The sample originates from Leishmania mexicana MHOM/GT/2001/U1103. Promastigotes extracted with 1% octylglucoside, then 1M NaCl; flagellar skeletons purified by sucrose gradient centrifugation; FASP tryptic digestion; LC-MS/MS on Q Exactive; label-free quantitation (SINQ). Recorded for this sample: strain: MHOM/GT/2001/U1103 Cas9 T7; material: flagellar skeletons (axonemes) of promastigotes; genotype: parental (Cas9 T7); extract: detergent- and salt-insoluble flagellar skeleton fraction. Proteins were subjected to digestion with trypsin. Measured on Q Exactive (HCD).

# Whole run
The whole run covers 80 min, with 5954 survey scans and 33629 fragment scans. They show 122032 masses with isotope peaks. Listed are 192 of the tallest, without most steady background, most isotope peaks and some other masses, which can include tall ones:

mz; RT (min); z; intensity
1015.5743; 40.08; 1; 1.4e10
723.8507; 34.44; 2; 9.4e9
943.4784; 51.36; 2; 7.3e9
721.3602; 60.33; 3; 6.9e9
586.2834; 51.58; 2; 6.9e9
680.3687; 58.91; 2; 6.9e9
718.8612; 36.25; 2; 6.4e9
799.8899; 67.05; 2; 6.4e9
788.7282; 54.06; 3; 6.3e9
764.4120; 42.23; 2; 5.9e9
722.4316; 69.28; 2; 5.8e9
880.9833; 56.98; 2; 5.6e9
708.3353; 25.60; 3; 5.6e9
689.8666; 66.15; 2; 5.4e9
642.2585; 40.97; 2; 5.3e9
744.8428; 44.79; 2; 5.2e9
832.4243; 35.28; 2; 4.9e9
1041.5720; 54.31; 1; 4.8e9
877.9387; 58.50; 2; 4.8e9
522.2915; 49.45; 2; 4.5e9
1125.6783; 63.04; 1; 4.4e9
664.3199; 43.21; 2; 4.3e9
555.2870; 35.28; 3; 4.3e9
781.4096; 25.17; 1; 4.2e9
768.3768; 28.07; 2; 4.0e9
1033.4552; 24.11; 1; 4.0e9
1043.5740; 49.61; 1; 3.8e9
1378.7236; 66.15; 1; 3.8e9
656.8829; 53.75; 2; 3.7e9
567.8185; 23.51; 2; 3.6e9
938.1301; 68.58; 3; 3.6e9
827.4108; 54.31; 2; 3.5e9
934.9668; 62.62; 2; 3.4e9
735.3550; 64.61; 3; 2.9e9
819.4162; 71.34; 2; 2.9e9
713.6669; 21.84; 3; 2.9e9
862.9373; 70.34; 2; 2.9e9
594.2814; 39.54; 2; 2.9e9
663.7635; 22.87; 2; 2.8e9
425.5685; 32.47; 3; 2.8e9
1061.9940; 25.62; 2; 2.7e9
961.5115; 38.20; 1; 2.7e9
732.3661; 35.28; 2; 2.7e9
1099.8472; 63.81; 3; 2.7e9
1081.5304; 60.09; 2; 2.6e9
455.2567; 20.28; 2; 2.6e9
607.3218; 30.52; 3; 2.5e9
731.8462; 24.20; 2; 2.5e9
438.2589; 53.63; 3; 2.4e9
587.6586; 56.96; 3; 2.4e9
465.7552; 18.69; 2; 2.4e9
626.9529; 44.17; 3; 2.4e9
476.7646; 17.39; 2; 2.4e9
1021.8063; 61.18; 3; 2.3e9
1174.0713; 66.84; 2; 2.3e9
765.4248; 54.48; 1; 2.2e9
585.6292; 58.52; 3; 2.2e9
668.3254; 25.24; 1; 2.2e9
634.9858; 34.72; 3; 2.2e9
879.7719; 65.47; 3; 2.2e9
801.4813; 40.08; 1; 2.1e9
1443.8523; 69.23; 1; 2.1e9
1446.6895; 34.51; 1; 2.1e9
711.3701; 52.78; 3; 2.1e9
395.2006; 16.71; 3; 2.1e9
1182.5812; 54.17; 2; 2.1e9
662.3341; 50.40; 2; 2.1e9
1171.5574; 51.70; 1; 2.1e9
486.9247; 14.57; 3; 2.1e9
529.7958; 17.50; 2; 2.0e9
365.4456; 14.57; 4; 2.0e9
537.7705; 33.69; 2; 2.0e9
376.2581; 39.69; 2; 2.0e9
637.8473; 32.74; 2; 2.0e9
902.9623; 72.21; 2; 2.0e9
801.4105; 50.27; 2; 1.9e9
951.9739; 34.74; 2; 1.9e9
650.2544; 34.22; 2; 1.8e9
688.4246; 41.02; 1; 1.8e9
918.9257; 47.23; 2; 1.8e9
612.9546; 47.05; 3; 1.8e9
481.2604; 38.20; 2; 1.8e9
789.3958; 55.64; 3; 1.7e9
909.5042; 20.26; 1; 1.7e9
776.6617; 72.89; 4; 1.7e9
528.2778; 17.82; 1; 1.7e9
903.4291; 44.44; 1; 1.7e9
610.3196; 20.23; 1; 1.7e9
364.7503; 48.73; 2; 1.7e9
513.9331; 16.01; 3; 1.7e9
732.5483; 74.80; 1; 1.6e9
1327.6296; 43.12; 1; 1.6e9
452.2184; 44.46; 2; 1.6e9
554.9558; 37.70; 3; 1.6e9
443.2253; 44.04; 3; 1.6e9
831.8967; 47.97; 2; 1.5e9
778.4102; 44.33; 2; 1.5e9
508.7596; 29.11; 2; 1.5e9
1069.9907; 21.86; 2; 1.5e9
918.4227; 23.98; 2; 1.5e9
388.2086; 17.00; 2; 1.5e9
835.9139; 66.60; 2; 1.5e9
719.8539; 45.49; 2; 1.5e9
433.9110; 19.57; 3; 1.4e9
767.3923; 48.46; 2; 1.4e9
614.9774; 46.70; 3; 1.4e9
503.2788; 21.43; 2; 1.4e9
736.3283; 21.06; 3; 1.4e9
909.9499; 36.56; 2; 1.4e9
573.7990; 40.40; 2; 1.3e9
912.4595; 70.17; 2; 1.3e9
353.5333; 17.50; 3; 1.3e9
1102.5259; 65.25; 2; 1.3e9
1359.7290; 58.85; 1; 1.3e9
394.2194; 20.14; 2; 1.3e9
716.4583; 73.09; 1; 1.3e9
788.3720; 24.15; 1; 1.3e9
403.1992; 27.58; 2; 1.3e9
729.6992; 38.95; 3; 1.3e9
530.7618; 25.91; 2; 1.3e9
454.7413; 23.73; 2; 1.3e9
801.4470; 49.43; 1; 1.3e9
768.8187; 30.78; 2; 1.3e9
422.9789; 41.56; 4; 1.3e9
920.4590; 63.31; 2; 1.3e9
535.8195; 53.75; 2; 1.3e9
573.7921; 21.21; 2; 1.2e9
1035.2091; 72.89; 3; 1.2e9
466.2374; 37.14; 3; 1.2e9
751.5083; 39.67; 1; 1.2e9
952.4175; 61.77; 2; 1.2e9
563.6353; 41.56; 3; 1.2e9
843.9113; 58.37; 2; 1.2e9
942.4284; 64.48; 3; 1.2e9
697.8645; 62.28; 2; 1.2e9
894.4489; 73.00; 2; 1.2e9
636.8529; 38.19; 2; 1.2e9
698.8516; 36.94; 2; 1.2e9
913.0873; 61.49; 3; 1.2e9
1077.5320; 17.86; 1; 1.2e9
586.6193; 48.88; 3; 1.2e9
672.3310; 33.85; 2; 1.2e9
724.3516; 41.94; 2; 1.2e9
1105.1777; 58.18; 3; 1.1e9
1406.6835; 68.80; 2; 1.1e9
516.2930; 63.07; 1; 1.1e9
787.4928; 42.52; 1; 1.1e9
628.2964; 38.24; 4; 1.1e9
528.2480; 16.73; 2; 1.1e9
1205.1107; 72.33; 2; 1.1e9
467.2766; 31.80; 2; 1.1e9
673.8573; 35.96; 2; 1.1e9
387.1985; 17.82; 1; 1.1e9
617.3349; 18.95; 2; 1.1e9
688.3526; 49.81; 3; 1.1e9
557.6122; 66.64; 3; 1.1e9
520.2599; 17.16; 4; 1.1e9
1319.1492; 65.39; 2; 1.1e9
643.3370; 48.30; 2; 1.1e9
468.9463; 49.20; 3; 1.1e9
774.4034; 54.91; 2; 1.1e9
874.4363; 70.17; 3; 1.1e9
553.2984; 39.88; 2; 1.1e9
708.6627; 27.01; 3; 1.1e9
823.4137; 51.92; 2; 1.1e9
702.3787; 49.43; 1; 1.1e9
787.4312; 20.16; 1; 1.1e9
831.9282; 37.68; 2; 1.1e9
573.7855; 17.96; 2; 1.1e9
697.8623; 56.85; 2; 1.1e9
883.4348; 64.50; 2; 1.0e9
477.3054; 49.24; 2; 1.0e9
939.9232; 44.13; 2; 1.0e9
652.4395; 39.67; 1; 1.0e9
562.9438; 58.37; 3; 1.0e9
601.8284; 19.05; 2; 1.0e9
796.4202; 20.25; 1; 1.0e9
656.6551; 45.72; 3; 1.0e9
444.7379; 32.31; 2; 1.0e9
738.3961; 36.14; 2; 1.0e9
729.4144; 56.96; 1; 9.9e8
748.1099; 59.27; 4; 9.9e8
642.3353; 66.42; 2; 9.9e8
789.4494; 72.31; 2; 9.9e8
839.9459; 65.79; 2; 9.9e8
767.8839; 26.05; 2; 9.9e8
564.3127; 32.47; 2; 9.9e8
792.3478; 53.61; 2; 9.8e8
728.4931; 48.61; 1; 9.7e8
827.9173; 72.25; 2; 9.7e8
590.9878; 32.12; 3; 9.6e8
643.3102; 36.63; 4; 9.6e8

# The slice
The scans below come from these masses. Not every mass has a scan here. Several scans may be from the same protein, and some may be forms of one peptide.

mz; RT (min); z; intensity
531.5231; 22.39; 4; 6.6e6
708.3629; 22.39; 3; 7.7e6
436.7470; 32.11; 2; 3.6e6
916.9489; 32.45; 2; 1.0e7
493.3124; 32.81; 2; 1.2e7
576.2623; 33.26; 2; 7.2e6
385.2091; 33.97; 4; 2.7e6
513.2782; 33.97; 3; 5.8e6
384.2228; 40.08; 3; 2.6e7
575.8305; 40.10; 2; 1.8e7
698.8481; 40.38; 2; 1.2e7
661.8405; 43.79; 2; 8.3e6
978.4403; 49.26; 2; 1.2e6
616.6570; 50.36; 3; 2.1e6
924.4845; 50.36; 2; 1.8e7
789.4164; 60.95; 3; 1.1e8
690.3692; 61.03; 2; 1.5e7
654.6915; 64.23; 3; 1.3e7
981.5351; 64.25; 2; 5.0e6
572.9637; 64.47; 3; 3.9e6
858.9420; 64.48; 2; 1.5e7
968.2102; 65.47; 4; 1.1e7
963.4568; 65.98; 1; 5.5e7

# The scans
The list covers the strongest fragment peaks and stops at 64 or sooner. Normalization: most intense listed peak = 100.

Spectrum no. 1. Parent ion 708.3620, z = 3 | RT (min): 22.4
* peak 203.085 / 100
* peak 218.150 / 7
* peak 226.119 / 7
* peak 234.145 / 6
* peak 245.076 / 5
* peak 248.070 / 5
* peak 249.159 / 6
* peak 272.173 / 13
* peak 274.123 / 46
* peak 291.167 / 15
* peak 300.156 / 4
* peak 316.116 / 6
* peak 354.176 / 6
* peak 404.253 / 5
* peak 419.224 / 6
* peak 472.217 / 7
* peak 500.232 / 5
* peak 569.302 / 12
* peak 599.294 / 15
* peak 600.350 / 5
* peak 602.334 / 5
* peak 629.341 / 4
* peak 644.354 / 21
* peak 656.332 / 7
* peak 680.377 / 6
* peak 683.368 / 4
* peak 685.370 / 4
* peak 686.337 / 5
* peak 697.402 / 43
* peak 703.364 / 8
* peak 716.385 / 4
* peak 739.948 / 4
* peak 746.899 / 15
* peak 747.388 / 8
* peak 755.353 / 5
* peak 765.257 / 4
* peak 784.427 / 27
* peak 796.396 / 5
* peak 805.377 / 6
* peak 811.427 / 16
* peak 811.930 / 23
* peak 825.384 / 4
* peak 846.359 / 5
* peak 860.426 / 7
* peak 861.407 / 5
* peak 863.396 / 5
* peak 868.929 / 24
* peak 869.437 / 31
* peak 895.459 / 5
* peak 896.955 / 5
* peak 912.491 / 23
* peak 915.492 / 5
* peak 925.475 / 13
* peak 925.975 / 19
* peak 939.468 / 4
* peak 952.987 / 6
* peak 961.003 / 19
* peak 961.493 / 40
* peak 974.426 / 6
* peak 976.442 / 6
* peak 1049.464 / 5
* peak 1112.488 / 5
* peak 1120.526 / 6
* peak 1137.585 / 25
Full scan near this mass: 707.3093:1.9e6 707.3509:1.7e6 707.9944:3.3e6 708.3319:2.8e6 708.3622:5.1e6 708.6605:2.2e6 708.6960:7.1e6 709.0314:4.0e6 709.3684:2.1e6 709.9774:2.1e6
Candidates, best first:
- AMALDEARQPQQSPPREAK, probability 99%
Source protein: Uncharacterized protein (LMXM_03_0880, E9AJX2)
Peaks accounted for: 218.150 is y2+ +AK | 600.350 is y5+ +PRE | 697.402 is y6+ +P | 784.427 is y7+ +S | 912.491 is y8+ +Q | 1137.585 is y10+ +PQ | 569.302 is y10++ | 746.899 is y13++ +ARQ | 811.427 is y14++ +E | 868.929 is y15++ +D | 925.475 is y16++ +L | 961.003 is y17++ +A | 203.085 is b2+ +AM | 274.123 is b3+ +A | 680.377 is y6-NH3+ | 895.459 is y8-NH3+ | 860.426 is y15-NH3++ | 226.119 is QP internal | 245.076 is DE internal | 300.156 is ALD internal | 316.116 is DEA internal | 354.176 is QPQ internal | 472.217 is DEAR internal | 811.930 is y14++ 13C | 869.437 is y15++ 13C | 925.975 is y16++ 13C

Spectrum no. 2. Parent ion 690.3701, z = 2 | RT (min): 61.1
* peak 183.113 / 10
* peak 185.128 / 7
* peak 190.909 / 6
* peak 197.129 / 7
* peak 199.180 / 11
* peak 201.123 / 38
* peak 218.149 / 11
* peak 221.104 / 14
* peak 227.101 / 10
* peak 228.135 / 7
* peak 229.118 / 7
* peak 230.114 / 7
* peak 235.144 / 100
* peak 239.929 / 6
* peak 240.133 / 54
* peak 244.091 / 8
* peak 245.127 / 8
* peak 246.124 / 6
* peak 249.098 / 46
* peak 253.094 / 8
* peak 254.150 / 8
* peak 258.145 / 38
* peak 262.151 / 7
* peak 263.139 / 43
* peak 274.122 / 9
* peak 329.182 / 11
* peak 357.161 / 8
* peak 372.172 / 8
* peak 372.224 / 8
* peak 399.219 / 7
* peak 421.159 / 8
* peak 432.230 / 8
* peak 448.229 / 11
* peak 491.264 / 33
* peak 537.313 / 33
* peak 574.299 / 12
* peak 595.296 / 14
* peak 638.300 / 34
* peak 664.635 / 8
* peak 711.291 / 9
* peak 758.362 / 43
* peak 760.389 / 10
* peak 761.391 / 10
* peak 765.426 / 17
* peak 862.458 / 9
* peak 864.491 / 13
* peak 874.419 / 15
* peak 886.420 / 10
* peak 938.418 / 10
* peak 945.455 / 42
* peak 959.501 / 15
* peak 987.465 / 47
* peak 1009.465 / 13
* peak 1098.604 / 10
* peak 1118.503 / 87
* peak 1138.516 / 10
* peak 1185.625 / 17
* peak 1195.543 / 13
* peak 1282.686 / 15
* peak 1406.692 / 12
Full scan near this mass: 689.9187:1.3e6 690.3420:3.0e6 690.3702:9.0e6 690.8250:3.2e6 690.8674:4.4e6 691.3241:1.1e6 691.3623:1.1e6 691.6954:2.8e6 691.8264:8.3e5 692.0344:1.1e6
Candidates, best first: no confident match
A peptide near this m/z would explain some peaks: YVMTQYFWSR (2+), giving 262.151 is y2+ | 263.139 is b2+ | 448.229 is y3+ | 595.296 is y4+ | 758.362 is y5+ | 886.420 is y6+ | 987.465 is y7+ | 1118.503 is y8+

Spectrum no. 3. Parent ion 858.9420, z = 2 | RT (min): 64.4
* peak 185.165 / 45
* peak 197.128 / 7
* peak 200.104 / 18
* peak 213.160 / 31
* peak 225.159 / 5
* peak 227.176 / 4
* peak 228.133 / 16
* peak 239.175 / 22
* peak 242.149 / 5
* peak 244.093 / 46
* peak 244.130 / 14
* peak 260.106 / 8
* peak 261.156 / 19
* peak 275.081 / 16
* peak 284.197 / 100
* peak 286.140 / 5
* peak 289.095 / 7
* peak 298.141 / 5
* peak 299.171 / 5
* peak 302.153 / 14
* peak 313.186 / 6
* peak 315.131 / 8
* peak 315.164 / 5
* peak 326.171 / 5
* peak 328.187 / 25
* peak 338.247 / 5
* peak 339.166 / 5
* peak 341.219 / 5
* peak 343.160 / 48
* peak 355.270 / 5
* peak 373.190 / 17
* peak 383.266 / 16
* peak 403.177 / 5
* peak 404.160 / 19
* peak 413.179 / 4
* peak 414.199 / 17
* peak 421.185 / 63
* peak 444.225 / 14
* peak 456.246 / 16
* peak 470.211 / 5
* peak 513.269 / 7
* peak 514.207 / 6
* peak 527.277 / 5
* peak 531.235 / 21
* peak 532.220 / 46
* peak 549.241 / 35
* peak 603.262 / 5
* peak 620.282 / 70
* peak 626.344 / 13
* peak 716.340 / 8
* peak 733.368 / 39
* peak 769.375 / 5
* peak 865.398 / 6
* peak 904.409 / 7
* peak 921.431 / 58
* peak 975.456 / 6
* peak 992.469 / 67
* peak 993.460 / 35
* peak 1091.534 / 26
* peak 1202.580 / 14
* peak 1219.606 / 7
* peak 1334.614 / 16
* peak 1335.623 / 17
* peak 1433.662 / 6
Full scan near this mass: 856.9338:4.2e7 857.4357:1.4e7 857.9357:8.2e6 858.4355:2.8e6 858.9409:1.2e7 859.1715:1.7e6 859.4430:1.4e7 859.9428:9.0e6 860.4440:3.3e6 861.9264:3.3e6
Candidates, best first:
- AVLVDQVAGMLAQC(+57.02)NK, probability 99%
Source protein: Uncharacterized protein (LMXM_03_0880, E9AJX2)
Peaks accounted for: 261.156 is y2+ +NK | 421.185 is y3+ +C(+57.02) | 549.241 is y4+ +Q | 620.282 is y5+ +A | 733.368 is y6+ +L | 921.431 is y8+ +GM | 992.469 is y9+ +A | 1091.534 is y10+ +V | 1219.606 is y11+ +Q | 1334.614 is y12+ +D | 1433.662 is y13+ +V | 284.197 is b3+ +AVL | 383.266 is b4+ +V | 626.344 is b6+ +DQ | 244.130 is y2-NH3+ | 403.177 is y3-H2O+ | 404.160 is y3-NH3+ | 531.235 is y4-H2O+ | 532.220 is y4-NH3+ | 603.262 is y5-NH3+ | 716.340 is y6-NH3+ | 904.409 is y8-NH3+ | 975.456 is y9-NH3+ | 1202.580 is y11-NH3+ | 355.270 is a4+ | 185.165 is VL-CO internal | 200.104 is AQ internal | 213.160 is VL internal | 228.133 is QV internal | 244.093 is DQ internal | 260.106 is AGM internal | 275.081 is C(+57.02)N internal | 289.095 is QC(+57.02) internal | 299.171 is QVA internal | 302.153 is GML internal | 313.186 is LAQ internal | 328.187 is LVD internal | 343.160 is VDQ internal | 373.190 is AGML internal | 414.199 is DQVA internal | 444.225 is MLAQ internal | 456.246 is LVDQ internal | 1335.623 is y12+ 13C

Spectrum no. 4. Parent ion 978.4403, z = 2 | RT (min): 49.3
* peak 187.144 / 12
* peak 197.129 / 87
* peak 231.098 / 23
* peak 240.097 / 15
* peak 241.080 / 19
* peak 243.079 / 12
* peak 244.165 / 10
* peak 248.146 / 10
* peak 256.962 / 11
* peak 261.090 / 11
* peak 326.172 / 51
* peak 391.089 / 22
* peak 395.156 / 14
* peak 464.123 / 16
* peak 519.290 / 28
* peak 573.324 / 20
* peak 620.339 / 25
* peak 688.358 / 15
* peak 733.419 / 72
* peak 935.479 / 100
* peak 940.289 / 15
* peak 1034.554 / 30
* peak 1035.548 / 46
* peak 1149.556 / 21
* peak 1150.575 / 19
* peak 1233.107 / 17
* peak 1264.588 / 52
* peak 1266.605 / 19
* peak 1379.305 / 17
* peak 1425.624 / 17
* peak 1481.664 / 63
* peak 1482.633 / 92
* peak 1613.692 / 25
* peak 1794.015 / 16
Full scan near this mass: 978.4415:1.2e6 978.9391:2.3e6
Candidates, best first:
- LTEMGC(+57.02)DDVSDLTSGSLR, probability 90%
Source protein: Uncharacterized protein (LMXM_03_0880, E9AJX2)
Peaks accounted for: 519.290 is y5+ | 620.339 is y6+ +T | 733.419 is y7+ +L | 935.479 is y9+ +SD | 1034.554 is y10+ +V | 1149.556 is y11+ +D | 1264.588 is y12+ +D | 1481.664 is y14+ +GC(+57.02) | 197.129 is b2-H2O+ | 326.172 is b3-H2O+ | 187.144 is a2+ | 231.098 is TE internal | 243.079 is EM-H2O internal | 261.090 is EM internal | 391.089 is C(+57.02)DD internal | 464.123 is MGC(+57.02)D internal

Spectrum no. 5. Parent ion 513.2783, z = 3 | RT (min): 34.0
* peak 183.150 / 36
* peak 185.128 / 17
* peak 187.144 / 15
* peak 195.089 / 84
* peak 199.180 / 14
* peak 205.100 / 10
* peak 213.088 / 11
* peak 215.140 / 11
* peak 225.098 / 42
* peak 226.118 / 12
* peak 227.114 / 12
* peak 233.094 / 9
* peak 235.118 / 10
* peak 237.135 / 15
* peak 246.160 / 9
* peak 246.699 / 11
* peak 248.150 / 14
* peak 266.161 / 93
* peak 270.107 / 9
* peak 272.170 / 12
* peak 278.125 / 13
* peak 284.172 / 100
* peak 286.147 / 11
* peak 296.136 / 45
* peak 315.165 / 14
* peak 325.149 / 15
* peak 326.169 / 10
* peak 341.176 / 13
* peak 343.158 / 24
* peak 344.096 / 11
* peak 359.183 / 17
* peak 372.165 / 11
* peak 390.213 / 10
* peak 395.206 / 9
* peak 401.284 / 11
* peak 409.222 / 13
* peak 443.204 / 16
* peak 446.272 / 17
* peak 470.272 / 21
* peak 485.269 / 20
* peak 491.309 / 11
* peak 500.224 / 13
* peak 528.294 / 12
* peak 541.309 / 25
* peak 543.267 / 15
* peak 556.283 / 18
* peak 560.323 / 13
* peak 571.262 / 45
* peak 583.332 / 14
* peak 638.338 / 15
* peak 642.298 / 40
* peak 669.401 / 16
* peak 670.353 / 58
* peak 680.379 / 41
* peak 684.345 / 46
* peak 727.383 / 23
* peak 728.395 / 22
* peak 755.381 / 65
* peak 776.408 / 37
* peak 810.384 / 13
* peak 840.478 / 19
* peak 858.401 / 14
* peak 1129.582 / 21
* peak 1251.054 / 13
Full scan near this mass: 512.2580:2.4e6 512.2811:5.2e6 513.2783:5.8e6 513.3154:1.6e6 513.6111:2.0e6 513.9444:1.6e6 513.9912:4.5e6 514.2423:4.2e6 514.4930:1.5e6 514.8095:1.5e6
Candidates, best first:
- LASHFQALEASVHK, probability 99%
Source protein: Uncharacterized protein (LMXM_03_0880, E9AJX2)
Peaks accounted for: 284.172 is y2+ +HK | 470.272 is y4+ +SV | 541.309 is y5+ +A | 670.353 is y6+ +E | 185.128 is b2+ +LA | 409.222 is b4+ +SH | 556.283 is b5+ +F | 684.345 is b6+ +Q | 755.381 is b7+ +A | 266.161 is y2-H2O+ | 528.294 is a5+ | 278.125 is ASH-H2O internal | 296.136 is ASH internal | 372.165 is SHF internal | 395.206 is ASVH internal | 443.204 is ASHF internal | 500.224 is SHFQ internal

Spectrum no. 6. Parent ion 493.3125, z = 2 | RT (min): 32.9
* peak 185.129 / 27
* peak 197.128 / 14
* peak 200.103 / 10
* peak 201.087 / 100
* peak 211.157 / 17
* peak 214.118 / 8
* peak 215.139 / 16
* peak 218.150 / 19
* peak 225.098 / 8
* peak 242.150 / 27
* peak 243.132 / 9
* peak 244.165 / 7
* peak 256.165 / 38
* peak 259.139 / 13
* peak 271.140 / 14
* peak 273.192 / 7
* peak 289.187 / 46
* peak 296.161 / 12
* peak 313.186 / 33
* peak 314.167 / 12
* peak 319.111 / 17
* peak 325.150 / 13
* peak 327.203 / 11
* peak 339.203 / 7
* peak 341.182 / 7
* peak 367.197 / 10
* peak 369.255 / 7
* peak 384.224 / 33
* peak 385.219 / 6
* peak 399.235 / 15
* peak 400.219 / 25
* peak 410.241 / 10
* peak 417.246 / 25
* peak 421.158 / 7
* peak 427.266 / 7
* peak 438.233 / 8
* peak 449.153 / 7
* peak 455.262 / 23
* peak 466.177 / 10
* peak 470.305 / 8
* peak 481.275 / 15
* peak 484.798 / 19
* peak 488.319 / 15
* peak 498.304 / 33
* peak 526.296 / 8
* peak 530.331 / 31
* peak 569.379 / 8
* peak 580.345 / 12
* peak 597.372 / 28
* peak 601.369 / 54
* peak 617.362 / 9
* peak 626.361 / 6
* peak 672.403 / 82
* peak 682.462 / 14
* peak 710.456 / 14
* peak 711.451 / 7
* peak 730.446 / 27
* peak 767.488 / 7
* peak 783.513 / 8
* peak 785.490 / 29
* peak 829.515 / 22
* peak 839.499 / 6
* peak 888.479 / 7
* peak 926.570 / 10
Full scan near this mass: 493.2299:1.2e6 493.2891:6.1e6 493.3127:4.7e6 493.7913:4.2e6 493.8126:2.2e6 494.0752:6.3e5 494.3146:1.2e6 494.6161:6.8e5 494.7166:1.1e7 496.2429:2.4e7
Candidates, best first:
- RVLEVLTR, probability 99%
Source protein: Uncharacterized protein (LMXM_03_0880, E9AJX2)
Peaks accounted for: 488.319 is y4+ | 617.362 is y5+ +E | 730.446 is y6+ +L | 829.515 is y7+ +V | 498.304 is b4+ | 597.372 is b5+ +V | 710.456 is b6+ +L | 259.139 is y2-NH3+ | 470.305 is y4-H2O+ | 481.275 is b4-NH3+ | 580.345 is b5-NH3+ | 569.379 is a5+ | 682.462 is a6+ | 484.798 is prec-NH3++
Probably co-isolated: AEIAALQAAK (2+), giving 201.087 is b2+ | 218.150 is y2+ | 289.187 is y3+ | 417.246 is y4+ | 530.331 is y5+ | 601.369 is y6+ | 672.403 is y7+ | 785.490 is y8+

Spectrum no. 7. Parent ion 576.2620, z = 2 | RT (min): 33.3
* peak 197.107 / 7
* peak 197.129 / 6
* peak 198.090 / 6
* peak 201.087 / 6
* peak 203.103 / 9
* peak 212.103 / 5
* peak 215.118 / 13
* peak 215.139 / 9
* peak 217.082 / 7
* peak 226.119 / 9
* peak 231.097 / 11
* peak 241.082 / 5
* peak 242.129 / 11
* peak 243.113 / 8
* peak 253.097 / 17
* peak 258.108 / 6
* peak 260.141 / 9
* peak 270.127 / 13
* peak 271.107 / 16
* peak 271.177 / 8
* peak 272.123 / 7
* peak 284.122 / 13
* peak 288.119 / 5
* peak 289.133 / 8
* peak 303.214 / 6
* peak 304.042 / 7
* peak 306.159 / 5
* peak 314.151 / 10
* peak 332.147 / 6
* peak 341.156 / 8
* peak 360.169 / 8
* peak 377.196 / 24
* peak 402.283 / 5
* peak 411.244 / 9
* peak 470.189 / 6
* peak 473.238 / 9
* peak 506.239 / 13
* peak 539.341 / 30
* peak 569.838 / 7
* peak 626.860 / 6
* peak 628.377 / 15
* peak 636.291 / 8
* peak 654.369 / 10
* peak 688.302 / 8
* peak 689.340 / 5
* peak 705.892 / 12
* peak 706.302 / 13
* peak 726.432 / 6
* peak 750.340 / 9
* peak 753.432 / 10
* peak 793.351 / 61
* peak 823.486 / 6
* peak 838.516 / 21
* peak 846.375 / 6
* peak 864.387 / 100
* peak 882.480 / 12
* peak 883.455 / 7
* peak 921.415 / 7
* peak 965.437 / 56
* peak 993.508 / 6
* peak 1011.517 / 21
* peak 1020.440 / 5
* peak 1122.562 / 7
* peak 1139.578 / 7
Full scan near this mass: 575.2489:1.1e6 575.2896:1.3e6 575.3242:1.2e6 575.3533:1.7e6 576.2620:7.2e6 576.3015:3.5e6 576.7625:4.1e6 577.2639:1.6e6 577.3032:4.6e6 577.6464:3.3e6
Candidates, best first:
- WTASEAEAMR, probability 99%
Source protein: Uncharacterized protein (LMXM_03_0880, E9AJX2)
Peaks accounted for: 306.159 is y2+ +MR | 377.196 is y3+ +A | 506.239 is y4+ +E | 793.351 is y7+ +SEA | 864.387 is y8+ +A | 965.437 is y9+ +T | 289.133 is y2-NH3+ | 360.169 is y3-NH3+ | 688.302 is y6-H2O+ | 270.127 is b2-H2O+ | 260.141 is a2+ | 201.087 is EA internal | 217.082 is SE internal | 272.123 is AEA internal | 288.119 is ASE internal
Probably co-isolated: ATATELQEEVDHVRK (3+), giving 303.214 is y2+ | 402.283 is y3+ | 539.341 is y4+ | 654.369 is y5+ | 753.432 is y6+ | 882.480 is y7+ | 1011.517 is y8+ | 1139.578 is y9+

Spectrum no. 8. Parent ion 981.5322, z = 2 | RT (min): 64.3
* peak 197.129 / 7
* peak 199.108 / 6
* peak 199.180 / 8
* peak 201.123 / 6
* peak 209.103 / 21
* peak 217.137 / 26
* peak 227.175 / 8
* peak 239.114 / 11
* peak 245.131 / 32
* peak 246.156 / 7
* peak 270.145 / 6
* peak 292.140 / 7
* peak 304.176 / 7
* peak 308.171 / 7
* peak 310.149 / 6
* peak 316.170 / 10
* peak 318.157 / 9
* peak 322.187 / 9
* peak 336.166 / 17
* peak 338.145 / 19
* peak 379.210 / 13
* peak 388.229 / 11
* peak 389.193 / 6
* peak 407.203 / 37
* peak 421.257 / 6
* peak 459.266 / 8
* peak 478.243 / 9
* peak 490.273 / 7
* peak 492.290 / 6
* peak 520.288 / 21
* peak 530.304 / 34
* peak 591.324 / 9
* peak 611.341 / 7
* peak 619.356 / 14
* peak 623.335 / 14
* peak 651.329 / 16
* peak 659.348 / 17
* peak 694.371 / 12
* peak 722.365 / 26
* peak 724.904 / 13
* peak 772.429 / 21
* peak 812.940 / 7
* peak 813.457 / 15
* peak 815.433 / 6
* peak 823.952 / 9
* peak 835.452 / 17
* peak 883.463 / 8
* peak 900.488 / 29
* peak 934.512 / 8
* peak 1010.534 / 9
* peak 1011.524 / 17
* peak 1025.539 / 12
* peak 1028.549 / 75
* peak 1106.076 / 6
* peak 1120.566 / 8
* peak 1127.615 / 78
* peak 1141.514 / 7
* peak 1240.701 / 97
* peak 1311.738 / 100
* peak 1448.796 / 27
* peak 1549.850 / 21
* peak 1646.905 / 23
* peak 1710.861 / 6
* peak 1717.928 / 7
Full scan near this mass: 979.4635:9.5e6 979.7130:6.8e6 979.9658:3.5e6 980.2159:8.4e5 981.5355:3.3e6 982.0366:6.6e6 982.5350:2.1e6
Candidates, best first:
- LMAPTHALVQQLEAAAAAR, probability 99%
Source protein: Uncharacterized protein (LMXM_03_0880, E9AJX2)
Peaks accounted for: 246.156 is y2+ +AR | 388.229 is y4+ +AA | 459.266 is y5+ +A | 530.304 is y6+ +A | 659.348 is y7+ +E | 772.429 is y8+ +L | 900.488 is y9+ +Q | 1028.549 is y10+ +Q | 1127.615 is y11+ +V | 1240.701 is y12+ +L | 1311.738 is y13+ +A | 1448.796 is y14+ +H | 724.904 is y14++ | 1549.850 is y15+ +T | 1646.905 is y16+ +P | 823.952 is y16++ | 1717.928 is y17+ +A | 245.131 is b2+ +LM | 316.170 is b3+ +A | 651.329 is b6+ +PTH | 722.365 is b7+ +A | 835.452 is b8+ +L | 934.512 is b9+ +V | 883.463 is y9-NH3+ | 1010.534 is y10-H2O+ | 1011.524 is y10-NH3+ | 815.433 is y16-NH3++ | 217.137 is a2+ | 623.335 is a6+ | 694.371 is a7+ | 199.108 is PT internal | 209.103 is HA internal | 239.114 is TH internal | 270.145 is APT internal | 292.140 is THA-H2O internal | 310.149 is THA internal | 318.157 is PTH-H2O internal | 322.187 is HAL internal | 336.166 is PTH internal | 407.203 is APTH internal | 421.257 is HALV internal | 520.288 is PTHAL internal | 619.356 is PTHALV internal

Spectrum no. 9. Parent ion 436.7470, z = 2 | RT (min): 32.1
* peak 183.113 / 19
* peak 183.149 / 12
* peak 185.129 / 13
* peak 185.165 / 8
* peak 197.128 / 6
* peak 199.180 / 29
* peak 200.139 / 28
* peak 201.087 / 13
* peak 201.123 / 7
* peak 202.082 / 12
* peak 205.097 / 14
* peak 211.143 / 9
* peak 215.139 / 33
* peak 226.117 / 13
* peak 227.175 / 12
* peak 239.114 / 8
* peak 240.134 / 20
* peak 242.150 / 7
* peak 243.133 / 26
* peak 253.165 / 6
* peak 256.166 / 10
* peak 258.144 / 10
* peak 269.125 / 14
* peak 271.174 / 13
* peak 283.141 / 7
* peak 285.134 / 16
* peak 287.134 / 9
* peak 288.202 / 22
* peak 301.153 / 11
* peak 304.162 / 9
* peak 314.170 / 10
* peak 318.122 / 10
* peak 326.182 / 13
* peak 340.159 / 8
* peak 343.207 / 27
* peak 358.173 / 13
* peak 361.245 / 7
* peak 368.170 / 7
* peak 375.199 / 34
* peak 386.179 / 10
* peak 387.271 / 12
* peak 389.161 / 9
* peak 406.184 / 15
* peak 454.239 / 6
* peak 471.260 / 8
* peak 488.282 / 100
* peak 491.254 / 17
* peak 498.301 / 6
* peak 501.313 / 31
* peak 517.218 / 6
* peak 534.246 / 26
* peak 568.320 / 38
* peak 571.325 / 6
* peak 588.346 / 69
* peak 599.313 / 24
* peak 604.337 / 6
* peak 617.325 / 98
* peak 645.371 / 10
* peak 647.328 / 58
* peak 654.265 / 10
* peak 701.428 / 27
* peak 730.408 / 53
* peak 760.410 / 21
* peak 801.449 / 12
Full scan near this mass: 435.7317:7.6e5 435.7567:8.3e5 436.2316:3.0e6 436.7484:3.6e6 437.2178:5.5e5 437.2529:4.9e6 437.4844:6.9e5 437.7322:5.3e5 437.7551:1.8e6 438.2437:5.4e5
Candidates, best first:
- AALELAER, probability 99%
Source protein: Uncharacterized protein (LMXM_03_0880, E9AJX2)
Peaks accounted for: 304.162 is y2+ +ER | 375.199 is y3+ +A | 488.282 is y4+ +L | 617.325 is y5+ +E | 730.408 is y6+ +L | 801.449 is y7+ +A | 256.166 is b3+ +AAL | 287.134 is y2-NH3+ | 358.173 is y3-NH3+ | 471.260 is y4-NH3+ | 599.313 is y5-H2O+ | 314.170 is ALE internal
Probably co-isolated: GNLSNVIR (2+), giving 288.202 is y2+ | 387.271 is y3+ | 501.313 is y4+ | 588.346 is y5+ | 701.428 is y6+

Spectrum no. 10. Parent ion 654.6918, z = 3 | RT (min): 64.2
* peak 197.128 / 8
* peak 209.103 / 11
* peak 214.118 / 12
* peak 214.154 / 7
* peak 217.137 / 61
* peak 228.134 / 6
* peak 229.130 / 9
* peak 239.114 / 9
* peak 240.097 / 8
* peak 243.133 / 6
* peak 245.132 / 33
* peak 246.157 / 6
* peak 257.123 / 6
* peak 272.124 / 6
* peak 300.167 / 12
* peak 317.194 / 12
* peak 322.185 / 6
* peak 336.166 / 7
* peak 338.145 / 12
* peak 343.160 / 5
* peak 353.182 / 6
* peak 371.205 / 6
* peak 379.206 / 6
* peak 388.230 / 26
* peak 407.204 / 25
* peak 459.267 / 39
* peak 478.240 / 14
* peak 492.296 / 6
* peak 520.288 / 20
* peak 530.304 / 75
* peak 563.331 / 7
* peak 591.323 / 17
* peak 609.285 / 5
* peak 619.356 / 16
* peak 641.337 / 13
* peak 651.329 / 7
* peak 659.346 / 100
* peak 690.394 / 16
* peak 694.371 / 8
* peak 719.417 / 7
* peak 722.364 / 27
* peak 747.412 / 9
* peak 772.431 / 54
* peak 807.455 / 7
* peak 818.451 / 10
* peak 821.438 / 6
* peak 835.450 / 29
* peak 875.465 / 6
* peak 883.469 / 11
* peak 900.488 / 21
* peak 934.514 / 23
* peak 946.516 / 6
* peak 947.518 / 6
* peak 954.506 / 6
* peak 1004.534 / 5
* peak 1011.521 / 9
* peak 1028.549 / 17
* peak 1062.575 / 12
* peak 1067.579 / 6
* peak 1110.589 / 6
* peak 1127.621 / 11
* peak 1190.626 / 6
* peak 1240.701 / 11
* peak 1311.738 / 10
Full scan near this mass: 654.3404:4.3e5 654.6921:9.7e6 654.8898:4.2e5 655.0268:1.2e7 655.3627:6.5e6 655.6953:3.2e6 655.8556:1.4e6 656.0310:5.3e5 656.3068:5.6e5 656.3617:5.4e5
Same neutral mass as scan 8, in a different charge state and at about the same time. Recurring here: scan 8's y6+, y7+, y8+, y9+, y10+, y11+, y12+ and y13+.
Candidates, best first:
- LMAPTHALVQQLEAAAAAR, probability 99%
Source protein: Uncharacterized protein (LMXM_03_0880, E9AJX2)
Peaks accounted for: 246.157 is y2+ +AR | 317.194 is y3+ +A | 388.230 is y4+ +A | 459.267 is y5+ +A | 530.304 is y6+ +A | 659.346 is y7+ +E | 772.431 is y8+ +L | 900.488 is y9+ +Q | 1028.549 is y10+ +Q | 1127.621 is y11+ +V | 1240.701 is y12+ +L | 1311.738 is y13+ +A | 245.132 is b2+ +LM | 651.329 is b6+ | 722.364 is b7+ +A | 835.450 is b8+ +L | 934.514 is b9+ +V | 1062.575 is b10+ +Q | 1190.626 is b11+ +Q | 229.130 is y2-NH3+ | 300.167 is y3-NH3+ | 371.205 is y4-NH3+ | 641.337 is y7-H2O+ | 883.469 is y9-NH3+ | 1011.521 is y10-NH3+ | 1110.589 is y11-NH3+ | 217.137 is a2+ | 694.371 is a7+ | 807.455 is a8+ | 209.103 is HA internal | 214.118 is AAA internal | 228.134 is VQ internal | 239.114 is TH internal | 243.133 is LE internal | 257.123 is QQ internal | 272.124 is EAA internal | 322.185 is HAL internal | 336.166 is PTH internal | 343.160 is EAAA internal | 407.204 is APTH internal | 520.288 is PTHAL internal | 619.356 is PTHALV internal

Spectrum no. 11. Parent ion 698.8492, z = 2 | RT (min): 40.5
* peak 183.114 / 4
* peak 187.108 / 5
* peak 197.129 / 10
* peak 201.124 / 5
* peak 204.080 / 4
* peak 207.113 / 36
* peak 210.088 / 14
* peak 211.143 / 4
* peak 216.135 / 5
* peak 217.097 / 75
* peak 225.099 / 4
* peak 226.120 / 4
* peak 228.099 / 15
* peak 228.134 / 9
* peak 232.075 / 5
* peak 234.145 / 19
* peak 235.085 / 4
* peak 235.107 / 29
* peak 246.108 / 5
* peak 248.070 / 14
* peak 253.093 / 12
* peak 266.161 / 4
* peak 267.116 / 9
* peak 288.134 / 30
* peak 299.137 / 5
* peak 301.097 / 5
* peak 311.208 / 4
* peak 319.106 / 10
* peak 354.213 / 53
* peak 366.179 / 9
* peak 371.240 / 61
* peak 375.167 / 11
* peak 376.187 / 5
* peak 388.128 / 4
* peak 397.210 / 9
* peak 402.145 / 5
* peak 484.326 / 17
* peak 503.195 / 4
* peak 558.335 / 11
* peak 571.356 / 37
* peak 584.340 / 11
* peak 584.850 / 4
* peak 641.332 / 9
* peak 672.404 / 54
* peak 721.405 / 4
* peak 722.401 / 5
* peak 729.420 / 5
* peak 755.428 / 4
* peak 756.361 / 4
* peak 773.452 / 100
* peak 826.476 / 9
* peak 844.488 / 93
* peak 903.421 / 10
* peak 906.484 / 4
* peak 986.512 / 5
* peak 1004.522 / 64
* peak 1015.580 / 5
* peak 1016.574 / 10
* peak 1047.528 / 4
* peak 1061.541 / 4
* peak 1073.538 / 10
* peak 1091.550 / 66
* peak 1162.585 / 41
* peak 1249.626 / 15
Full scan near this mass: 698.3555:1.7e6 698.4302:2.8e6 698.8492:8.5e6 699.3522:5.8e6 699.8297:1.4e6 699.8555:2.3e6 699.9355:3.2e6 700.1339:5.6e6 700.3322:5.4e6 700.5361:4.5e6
Candidates, best first:
- FSASC(+57.02)ATTSLPVR, probability 99%
Source protein: Uncharacterized protein (LMXM_03_0880, E9AJX2)
Peaks accounted for: 371.240 is y3+ +PVR | 484.326 is y4+ +L | 571.356 is y5+ +S | 672.404 is y6+ +T | 773.452 is y7+ +T | 844.488 is y8+ +A | 1004.522 is y9+ +C(+57.02) | 1091.550 is y10+ +S | 1162.585 is y11+ +A | 1249.626 is y12+ +S | 235.107 is b2+ +FS | 354.213 is y3-NH3+ | 826.476 is y8-H2O+ | 986.512 is y9-H2O+ | 1073.538 is y10-H2O+ | 217.097 is b2-H2O+ | 288.134 is b3-H2O+ | 375.167 is b4-H2O+ | 207.113 is a2+ | 183.114 is SL-H2O internal | 197.129 is PV internal | 201.124 is SL internal | 204.080 is C(+57.02)A-CO internal | 211.143 is LP internal | 228.099 is SAS-H2O internal | 232.075 is C(+57.02)A internal | 246.108 is SAS internal | 248.070 is SC(+57.02) internal | 301.097 is ASC(+57.02)-H2O internal | 319.106 is ASC(+57.02) internal
Probably co-isolated: IDHKFDLMYSK (2+), giving 234.145 is y2+ | 366.179 is b3+ | 397.210 is y3+ | 641.332 is y5+ | 756.361 is y6+

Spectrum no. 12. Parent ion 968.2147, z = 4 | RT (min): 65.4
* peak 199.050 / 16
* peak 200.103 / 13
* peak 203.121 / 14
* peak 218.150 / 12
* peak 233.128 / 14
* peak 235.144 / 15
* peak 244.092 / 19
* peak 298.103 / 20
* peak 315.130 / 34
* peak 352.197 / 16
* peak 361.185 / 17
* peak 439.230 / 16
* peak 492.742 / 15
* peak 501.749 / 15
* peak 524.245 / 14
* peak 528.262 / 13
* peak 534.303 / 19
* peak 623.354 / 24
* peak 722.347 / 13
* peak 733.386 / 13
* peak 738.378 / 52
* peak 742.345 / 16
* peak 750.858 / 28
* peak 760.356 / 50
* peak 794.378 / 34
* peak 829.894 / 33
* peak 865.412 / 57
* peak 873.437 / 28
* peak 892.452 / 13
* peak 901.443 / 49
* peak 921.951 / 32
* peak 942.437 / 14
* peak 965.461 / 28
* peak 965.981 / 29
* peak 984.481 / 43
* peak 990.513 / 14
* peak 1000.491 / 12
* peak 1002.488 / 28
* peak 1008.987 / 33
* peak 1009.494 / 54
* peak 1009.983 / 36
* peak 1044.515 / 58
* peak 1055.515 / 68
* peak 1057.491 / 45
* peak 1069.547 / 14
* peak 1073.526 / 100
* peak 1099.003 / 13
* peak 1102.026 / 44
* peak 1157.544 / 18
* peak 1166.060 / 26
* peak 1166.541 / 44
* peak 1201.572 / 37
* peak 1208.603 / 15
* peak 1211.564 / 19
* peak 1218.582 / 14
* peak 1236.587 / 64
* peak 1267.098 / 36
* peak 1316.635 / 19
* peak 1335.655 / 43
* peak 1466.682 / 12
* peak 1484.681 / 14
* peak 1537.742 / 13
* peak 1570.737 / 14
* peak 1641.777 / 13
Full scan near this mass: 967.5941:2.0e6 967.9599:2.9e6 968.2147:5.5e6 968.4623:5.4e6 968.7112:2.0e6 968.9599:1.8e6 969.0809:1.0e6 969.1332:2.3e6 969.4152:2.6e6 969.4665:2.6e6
Candidates, best first:
- LTHSLADYTAYVMAQDASSLAASGGGNEGRLPNSTADR picked at isotope +2, probability 99%
Source protein: Uncharacterized protein (LMXM_03_0880, E9AJX2)
Peaks accounted for: 361.185 is y3+ +ADR | 760.356 is y7+ | 873.437 is y8+ +L | 722.347 is y14++ | 750.858 is y15++ +G | 794.378 is y16++ +S | 829.894 is y17++ +A | 865.412 is y18++ +A | 921.951 is y19++ +L | 965.461 is y20++ +S | 1008.987 is y21++ +S | 1044.515 is y22++ +A | 1102.026 is y23++ +D | 1166.060 is y24++ +Q | 1201.572 is y25++ +A | 1267.098 is y26++ +M | 1316.635 is y27++ +V | 1218.582 is y36+++ | 352.197 is b3+ +LTH | 439.230 is b4+ +S | 623.354 is b6+ +LA | 738.378 is b7+ +D | 901.443 is b8+ +Y | 1002.488 is b9+ +T | 501.749 is b9++ | 1073.526 is b10+ +A | 1236.587 is b11+ +Y | 1335.655 is b12+ +V | 1466.682 is b13+ +M | 1537.742 is b14+ +A | 742.345 is y7-H2O+ | 1069.547 is y10-NH3+ | 1570.737 is y16-NH3+ | 1641.777 is y17-NH3+ | 1000.491 is y21-NH3++ | 1157.544 is y24-NH3++ | 534.303 is b5-H2O+ | 984.481 is b9-H2O+ | 492.742 is b9-H2O++ | 1055.515 is b10-H2O+ | 528.262 is b10-H2O++ | 200.103 is AQ internal | 244.092 is QD internal | 315.130 is AQD internal | 1009.494 is y21++ 13C

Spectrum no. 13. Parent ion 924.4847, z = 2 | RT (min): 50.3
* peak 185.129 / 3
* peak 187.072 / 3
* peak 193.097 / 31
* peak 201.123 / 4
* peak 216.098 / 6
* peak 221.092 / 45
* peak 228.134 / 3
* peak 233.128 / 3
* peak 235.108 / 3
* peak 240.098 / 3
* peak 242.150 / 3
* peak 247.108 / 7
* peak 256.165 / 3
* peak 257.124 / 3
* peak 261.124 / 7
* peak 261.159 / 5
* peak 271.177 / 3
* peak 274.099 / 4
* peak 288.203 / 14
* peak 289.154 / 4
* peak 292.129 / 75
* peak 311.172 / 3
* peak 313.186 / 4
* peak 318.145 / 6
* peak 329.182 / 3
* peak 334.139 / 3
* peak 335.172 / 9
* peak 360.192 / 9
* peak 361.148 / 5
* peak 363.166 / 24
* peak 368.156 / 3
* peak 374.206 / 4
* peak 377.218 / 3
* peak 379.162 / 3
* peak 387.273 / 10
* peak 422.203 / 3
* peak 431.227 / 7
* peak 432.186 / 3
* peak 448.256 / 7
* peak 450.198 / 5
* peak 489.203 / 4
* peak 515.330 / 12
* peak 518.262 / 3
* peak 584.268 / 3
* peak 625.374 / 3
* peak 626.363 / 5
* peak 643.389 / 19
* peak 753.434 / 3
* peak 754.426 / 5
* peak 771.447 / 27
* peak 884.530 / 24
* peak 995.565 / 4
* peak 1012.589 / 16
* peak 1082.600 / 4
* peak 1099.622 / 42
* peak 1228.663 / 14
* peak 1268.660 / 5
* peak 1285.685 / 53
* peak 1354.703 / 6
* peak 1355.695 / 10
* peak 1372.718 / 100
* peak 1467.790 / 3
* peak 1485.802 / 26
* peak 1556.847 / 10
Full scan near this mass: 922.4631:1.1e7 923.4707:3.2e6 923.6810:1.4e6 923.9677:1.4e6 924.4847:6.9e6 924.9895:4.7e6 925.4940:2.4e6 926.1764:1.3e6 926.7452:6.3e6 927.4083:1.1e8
Candidates, best first:
- GYAALSGESQLQQQVLR, probability 99%
Source protein: Uncharacterized protein (LMXM_03_0880, E9AJX2)
Peaks accounted for: 288.203 is y2+ +LR | 387.273 is y3+ +V | 515.330 is y4+ +Q | 643.389 is y5+ +Q | 771.447 is y6+ +Q | 884.530 is y7+ +L | 1012.589 is y8+ +Q | 1099.622 is y9+ +S | 1228.663 is y10+ +E | 1285.685 is y11+ +G | 1372.718 is y12+ +S | 1485.802 is y13+ +L | 1556.847 is y14+ +A | 221.092 is b2+ +GY | 292.129 is b3+ +A | 363.166 is b4+ +A | 271.177 is y2-NH3+ | 626.363 is y5-NH3+ | 754.426 is y6-NH3+ | 995.565 is y8-NH3+ | 1082.600 is y9-NH3+ | 1268.660 is y11-NH3+ | 1354.703 is y12-H2O+ | 1355.695 is y12-NH3+ | 1467.790 is y13-H2O+ | 193.097 is a2+ | 335.172 is a4+ | 185.129 is AL internal | 187.072 is GE internal | 201.123 is LS internal | 216.098 is SQ internal | 228.134 is QV internal | 235.108 is YA internal | 242.150 is QL internal | 256.165 is AAL internal | 257.124 is QQ internal | 311.172 is SQL-H2O internal | 329.182 is SQL internal

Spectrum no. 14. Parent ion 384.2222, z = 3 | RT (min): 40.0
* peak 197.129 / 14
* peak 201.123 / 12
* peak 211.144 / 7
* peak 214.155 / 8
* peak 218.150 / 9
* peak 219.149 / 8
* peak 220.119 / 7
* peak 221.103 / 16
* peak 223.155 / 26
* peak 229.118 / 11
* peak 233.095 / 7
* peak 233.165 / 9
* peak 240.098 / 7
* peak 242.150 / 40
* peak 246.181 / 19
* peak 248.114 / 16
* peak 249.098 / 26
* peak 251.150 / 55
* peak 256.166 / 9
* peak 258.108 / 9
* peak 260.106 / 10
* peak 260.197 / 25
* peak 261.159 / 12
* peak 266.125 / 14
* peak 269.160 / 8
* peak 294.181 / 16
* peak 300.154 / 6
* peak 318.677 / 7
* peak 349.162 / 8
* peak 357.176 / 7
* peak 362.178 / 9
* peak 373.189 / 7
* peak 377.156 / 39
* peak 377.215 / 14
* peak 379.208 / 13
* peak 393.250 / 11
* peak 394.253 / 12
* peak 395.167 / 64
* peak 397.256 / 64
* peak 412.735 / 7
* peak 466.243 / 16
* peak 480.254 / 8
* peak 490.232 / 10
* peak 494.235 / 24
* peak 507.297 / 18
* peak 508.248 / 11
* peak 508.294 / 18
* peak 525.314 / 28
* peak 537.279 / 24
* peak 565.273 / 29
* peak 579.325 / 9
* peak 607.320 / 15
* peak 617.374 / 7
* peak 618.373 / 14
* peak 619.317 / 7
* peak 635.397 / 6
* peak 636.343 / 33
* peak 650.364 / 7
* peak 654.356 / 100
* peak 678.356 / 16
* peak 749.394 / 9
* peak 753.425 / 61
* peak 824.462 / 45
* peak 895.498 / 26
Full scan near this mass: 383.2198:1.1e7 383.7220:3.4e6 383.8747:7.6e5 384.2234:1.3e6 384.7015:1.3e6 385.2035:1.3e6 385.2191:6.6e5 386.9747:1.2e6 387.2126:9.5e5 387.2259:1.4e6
Candidates, best first:
- GVVAAVEQHLK, probability 90%
Source protein: Uncharacterized protein (LMXM_03_0880, E9AJX2)
Peaks accounted for: 260.197 is y2+ +LK | 397.256 is y3+ +H | 525.314 is y4+ +Q | 654.356 is y5+ +E | 753.425 is y6+ +V | 377.215 is y6++ | 824.462 is y7+ +A | 412.735 is y7++ | 895.498 is y8+ +A | 256.166 is b3+ +GVV | 636.343 is y5-H2O+ | 318.677 is y5-H2O++ | 242.150 is VAA internal | 300.154 is AVE internal | 357.176 is VEQ internal | 377.156 is EQH-H2O internal | 379.208 is QHL internal | 395.167 is EQH internal | 494.235 is VEQH internal | 508.248 is EQHL internal

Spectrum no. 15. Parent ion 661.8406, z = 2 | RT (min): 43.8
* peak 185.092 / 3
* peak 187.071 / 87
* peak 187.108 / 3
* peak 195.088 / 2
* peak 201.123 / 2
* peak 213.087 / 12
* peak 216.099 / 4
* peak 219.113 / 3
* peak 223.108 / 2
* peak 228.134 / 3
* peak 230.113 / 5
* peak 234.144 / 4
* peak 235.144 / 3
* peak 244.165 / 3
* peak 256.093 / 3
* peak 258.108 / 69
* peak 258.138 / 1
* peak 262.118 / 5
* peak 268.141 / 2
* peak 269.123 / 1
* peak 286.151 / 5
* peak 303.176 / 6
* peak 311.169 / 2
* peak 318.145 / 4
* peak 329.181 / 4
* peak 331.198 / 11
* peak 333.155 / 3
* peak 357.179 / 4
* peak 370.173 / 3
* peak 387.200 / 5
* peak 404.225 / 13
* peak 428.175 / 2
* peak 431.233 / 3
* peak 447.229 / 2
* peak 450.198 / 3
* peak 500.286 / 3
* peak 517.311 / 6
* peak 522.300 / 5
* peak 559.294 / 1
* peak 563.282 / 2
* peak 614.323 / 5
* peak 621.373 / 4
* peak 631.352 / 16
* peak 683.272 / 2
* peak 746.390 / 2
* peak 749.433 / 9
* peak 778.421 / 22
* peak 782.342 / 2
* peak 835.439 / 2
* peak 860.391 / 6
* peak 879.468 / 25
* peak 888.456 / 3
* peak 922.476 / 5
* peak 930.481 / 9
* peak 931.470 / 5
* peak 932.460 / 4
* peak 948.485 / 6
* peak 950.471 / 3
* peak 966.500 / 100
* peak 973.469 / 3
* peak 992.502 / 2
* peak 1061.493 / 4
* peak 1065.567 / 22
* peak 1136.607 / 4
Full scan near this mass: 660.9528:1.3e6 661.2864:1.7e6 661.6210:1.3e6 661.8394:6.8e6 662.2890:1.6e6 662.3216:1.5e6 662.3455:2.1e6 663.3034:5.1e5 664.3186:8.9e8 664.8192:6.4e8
Candidates, best first:
- DAAVSTFNLTQR, probability 99%
Source protein: Uncharacterized protein (LMXM_03_0880, E9AJX2)
Peaks accounted for: 303.176 is y2+ +QR | 404.225 is y3+ +T | 517.311 is y4+ +L | 631.352 is y5+ +N | 778.421 is y6+ +F | 879.468 is y7+ +T | 966.500 is y8+ +S | 1065.567 is y9+ +V | 1136.607 is y10+ +A | 187.071 is b2+ +DA | 258.108 is b3+ +A | 357.179 is b4+ +V | 286.151 is y2-NH3+ | 387.200 is y3-NH3+ | 500.286 is y4-NH3+ | 614.323 is y5-NH3+ | 431.233 is y7-H2O++ | 948.485 is y8-H2O+ | 230.113 is a3+ | 329.181 is a4+ | 187.108 is VS internal | 228.134 is NL internal | 262.118 is FN internal | 450.198 is STFN internal

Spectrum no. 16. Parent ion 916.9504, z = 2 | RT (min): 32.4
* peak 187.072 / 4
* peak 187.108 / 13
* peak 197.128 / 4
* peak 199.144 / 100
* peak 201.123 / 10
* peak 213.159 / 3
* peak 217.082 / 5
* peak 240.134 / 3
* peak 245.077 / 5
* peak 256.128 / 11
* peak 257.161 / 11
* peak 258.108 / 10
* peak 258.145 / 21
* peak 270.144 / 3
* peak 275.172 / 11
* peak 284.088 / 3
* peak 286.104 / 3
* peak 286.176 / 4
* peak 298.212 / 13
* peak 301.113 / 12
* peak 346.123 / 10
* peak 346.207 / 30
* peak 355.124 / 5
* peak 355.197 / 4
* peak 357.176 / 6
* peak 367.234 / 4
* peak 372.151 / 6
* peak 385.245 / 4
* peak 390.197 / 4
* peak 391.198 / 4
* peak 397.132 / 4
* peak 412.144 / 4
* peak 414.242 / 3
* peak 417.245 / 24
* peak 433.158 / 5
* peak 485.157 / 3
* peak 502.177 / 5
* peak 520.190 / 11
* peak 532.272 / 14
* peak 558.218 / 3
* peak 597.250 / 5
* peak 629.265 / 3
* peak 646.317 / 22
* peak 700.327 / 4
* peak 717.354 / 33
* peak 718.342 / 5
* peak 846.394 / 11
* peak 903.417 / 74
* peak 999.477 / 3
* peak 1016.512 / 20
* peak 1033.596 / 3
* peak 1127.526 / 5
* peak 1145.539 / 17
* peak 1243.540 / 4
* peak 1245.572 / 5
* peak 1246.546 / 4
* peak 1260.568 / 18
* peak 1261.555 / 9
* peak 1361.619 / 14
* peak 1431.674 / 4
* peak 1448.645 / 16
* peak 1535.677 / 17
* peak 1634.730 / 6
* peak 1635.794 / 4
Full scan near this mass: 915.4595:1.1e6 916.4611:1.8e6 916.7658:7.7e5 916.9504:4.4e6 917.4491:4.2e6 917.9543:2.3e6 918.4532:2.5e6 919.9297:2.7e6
Candidates, best first:
- VVVSSTDELGEANDAAQK, probability 99%
Source protein: Uncharacterized protein (LMXM_03_0880, E9AJX2)
Peaks accounted for: 275.172 is y2+ +QK | 346.207 is y3+ +A | 417.245 is y4+ +A | 532.272 is y5+ +D | 646.317 is y6+ +N | 717.354 is y7+ +A | 846.394 is y8+ +E | 903.417 is y9+ +G | 1145.539 is y11+ +EL | 1260.568 is y12+ +D | 1361.619 is y13+ +T | 1448.645 is y14+ +S | 1535.677 is y15+ +S | 1634.730 is y16+ +V | 199.144 is b2+ +VV | 298.212 is b3+ +V | 385.245 is b4+ +S | 257.161 is y2-H2O+ | 258.145 is y2-NH3+ | 700.327 is y7-NH3+ | 999.477 is y10-NH3+ | 1127.526 is y11-H2O+ | 1243.540 is y12-NH3+ | 367.234 is b4-H2O+ | 187.072 is GE internal | 187.108 is VS internal | 217.082 is TD internal | 245.077 is DE internal | 258.108 is GEA internal | 286.176 is VVS internal | 301.113 is AND internal | 346.123 is TDE internal | 372.151 is GEAN internal | 433.158 is STDE internal

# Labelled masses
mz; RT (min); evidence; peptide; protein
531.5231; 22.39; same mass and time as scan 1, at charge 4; AMALDEARQPQQSPPREAK; Uncharacterized protein (E9AJX2)
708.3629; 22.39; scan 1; AMALDEARQPQQSPPREAK; Uncharacterized protein (E9AJX2)
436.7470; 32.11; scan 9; AALELAER; Uncharacterized protein (E9AJX2)
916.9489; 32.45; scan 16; VVVSSTDELGEANDAAQK; Uncharacterized protein (E9AJX2)
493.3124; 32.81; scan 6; RVLEVLTR; Uncharacterized protein (E9AJX2)
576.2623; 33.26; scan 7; WTASEAEAMR; Uncharacterized protein (E9AJX2)
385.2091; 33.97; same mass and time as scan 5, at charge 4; LASHFQALEASVHK; Uncharacterized protein (E9AJX2)
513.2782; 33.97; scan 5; LASHFQALEASVHK; Uncharacterized protein (E9AJX2)
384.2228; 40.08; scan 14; GVVAAVEQHLK; Uncharacterized protein (E9AJX2)
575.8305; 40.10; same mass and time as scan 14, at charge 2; GVVAAVEQHLK; Uncharacterized protein (E9AJX2)
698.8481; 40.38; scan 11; FSASC(+57.02)ATTSLPVR; Uncharacterized protein (E9AJX2)
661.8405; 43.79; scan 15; DAAVSTFNLTQR; Uncharacterized protein (E9AJX2)
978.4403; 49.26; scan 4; LTEMGC(+57.02)DDVSDLTSGSLR; Uncharacterized protein (E9AJX2)
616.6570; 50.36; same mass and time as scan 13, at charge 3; GYAALSGESQLQQQVLR; Uncharacterized protein (E9AJX2)
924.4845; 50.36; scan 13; GYAALSGESQLQQQVLR; Uncharacterized protein (E9AJX2)
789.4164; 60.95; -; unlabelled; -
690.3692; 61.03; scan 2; unlabelled; -
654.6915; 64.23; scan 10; LMAPTHALVQQLEAAAAAR; Uncharacterized protein (E9AJX2)
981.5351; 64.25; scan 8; LMAPTHALVQQLEAAAAAR; Uncharacterized protein (E9AJX2)
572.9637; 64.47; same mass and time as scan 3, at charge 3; AVLVDQVAGMLAQC(+57.02)NK; Uncharacterized protein (E9AJX2)
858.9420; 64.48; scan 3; AVLVDQVAGMLAQC(+57.02)NK; Uncharacterized protein (E9AJX2)
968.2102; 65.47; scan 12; LTHSLADYTAYVMAQDASSLAASGGGNEGRLPNSTADR picked at isotope +2; Uncharacterized protein (E9AJX2)
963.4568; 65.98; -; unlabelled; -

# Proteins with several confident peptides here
- Scans 1, 3, 4, 5, 6, 7, 8, 9, 10, 11, 12, 13, 14, 15 and 16: 14 peptides of Uncharacterized protein (LMXM_03_0880, E9AJX2). These scans cover residues 142-168, 241-254, 432-444, 447-462, 467-484, 502-513, 648-665, 977-987, 1213-1231, 1242-1251, 1280-1296, 1438-1445 and 1648-1685 of its 1787 residues.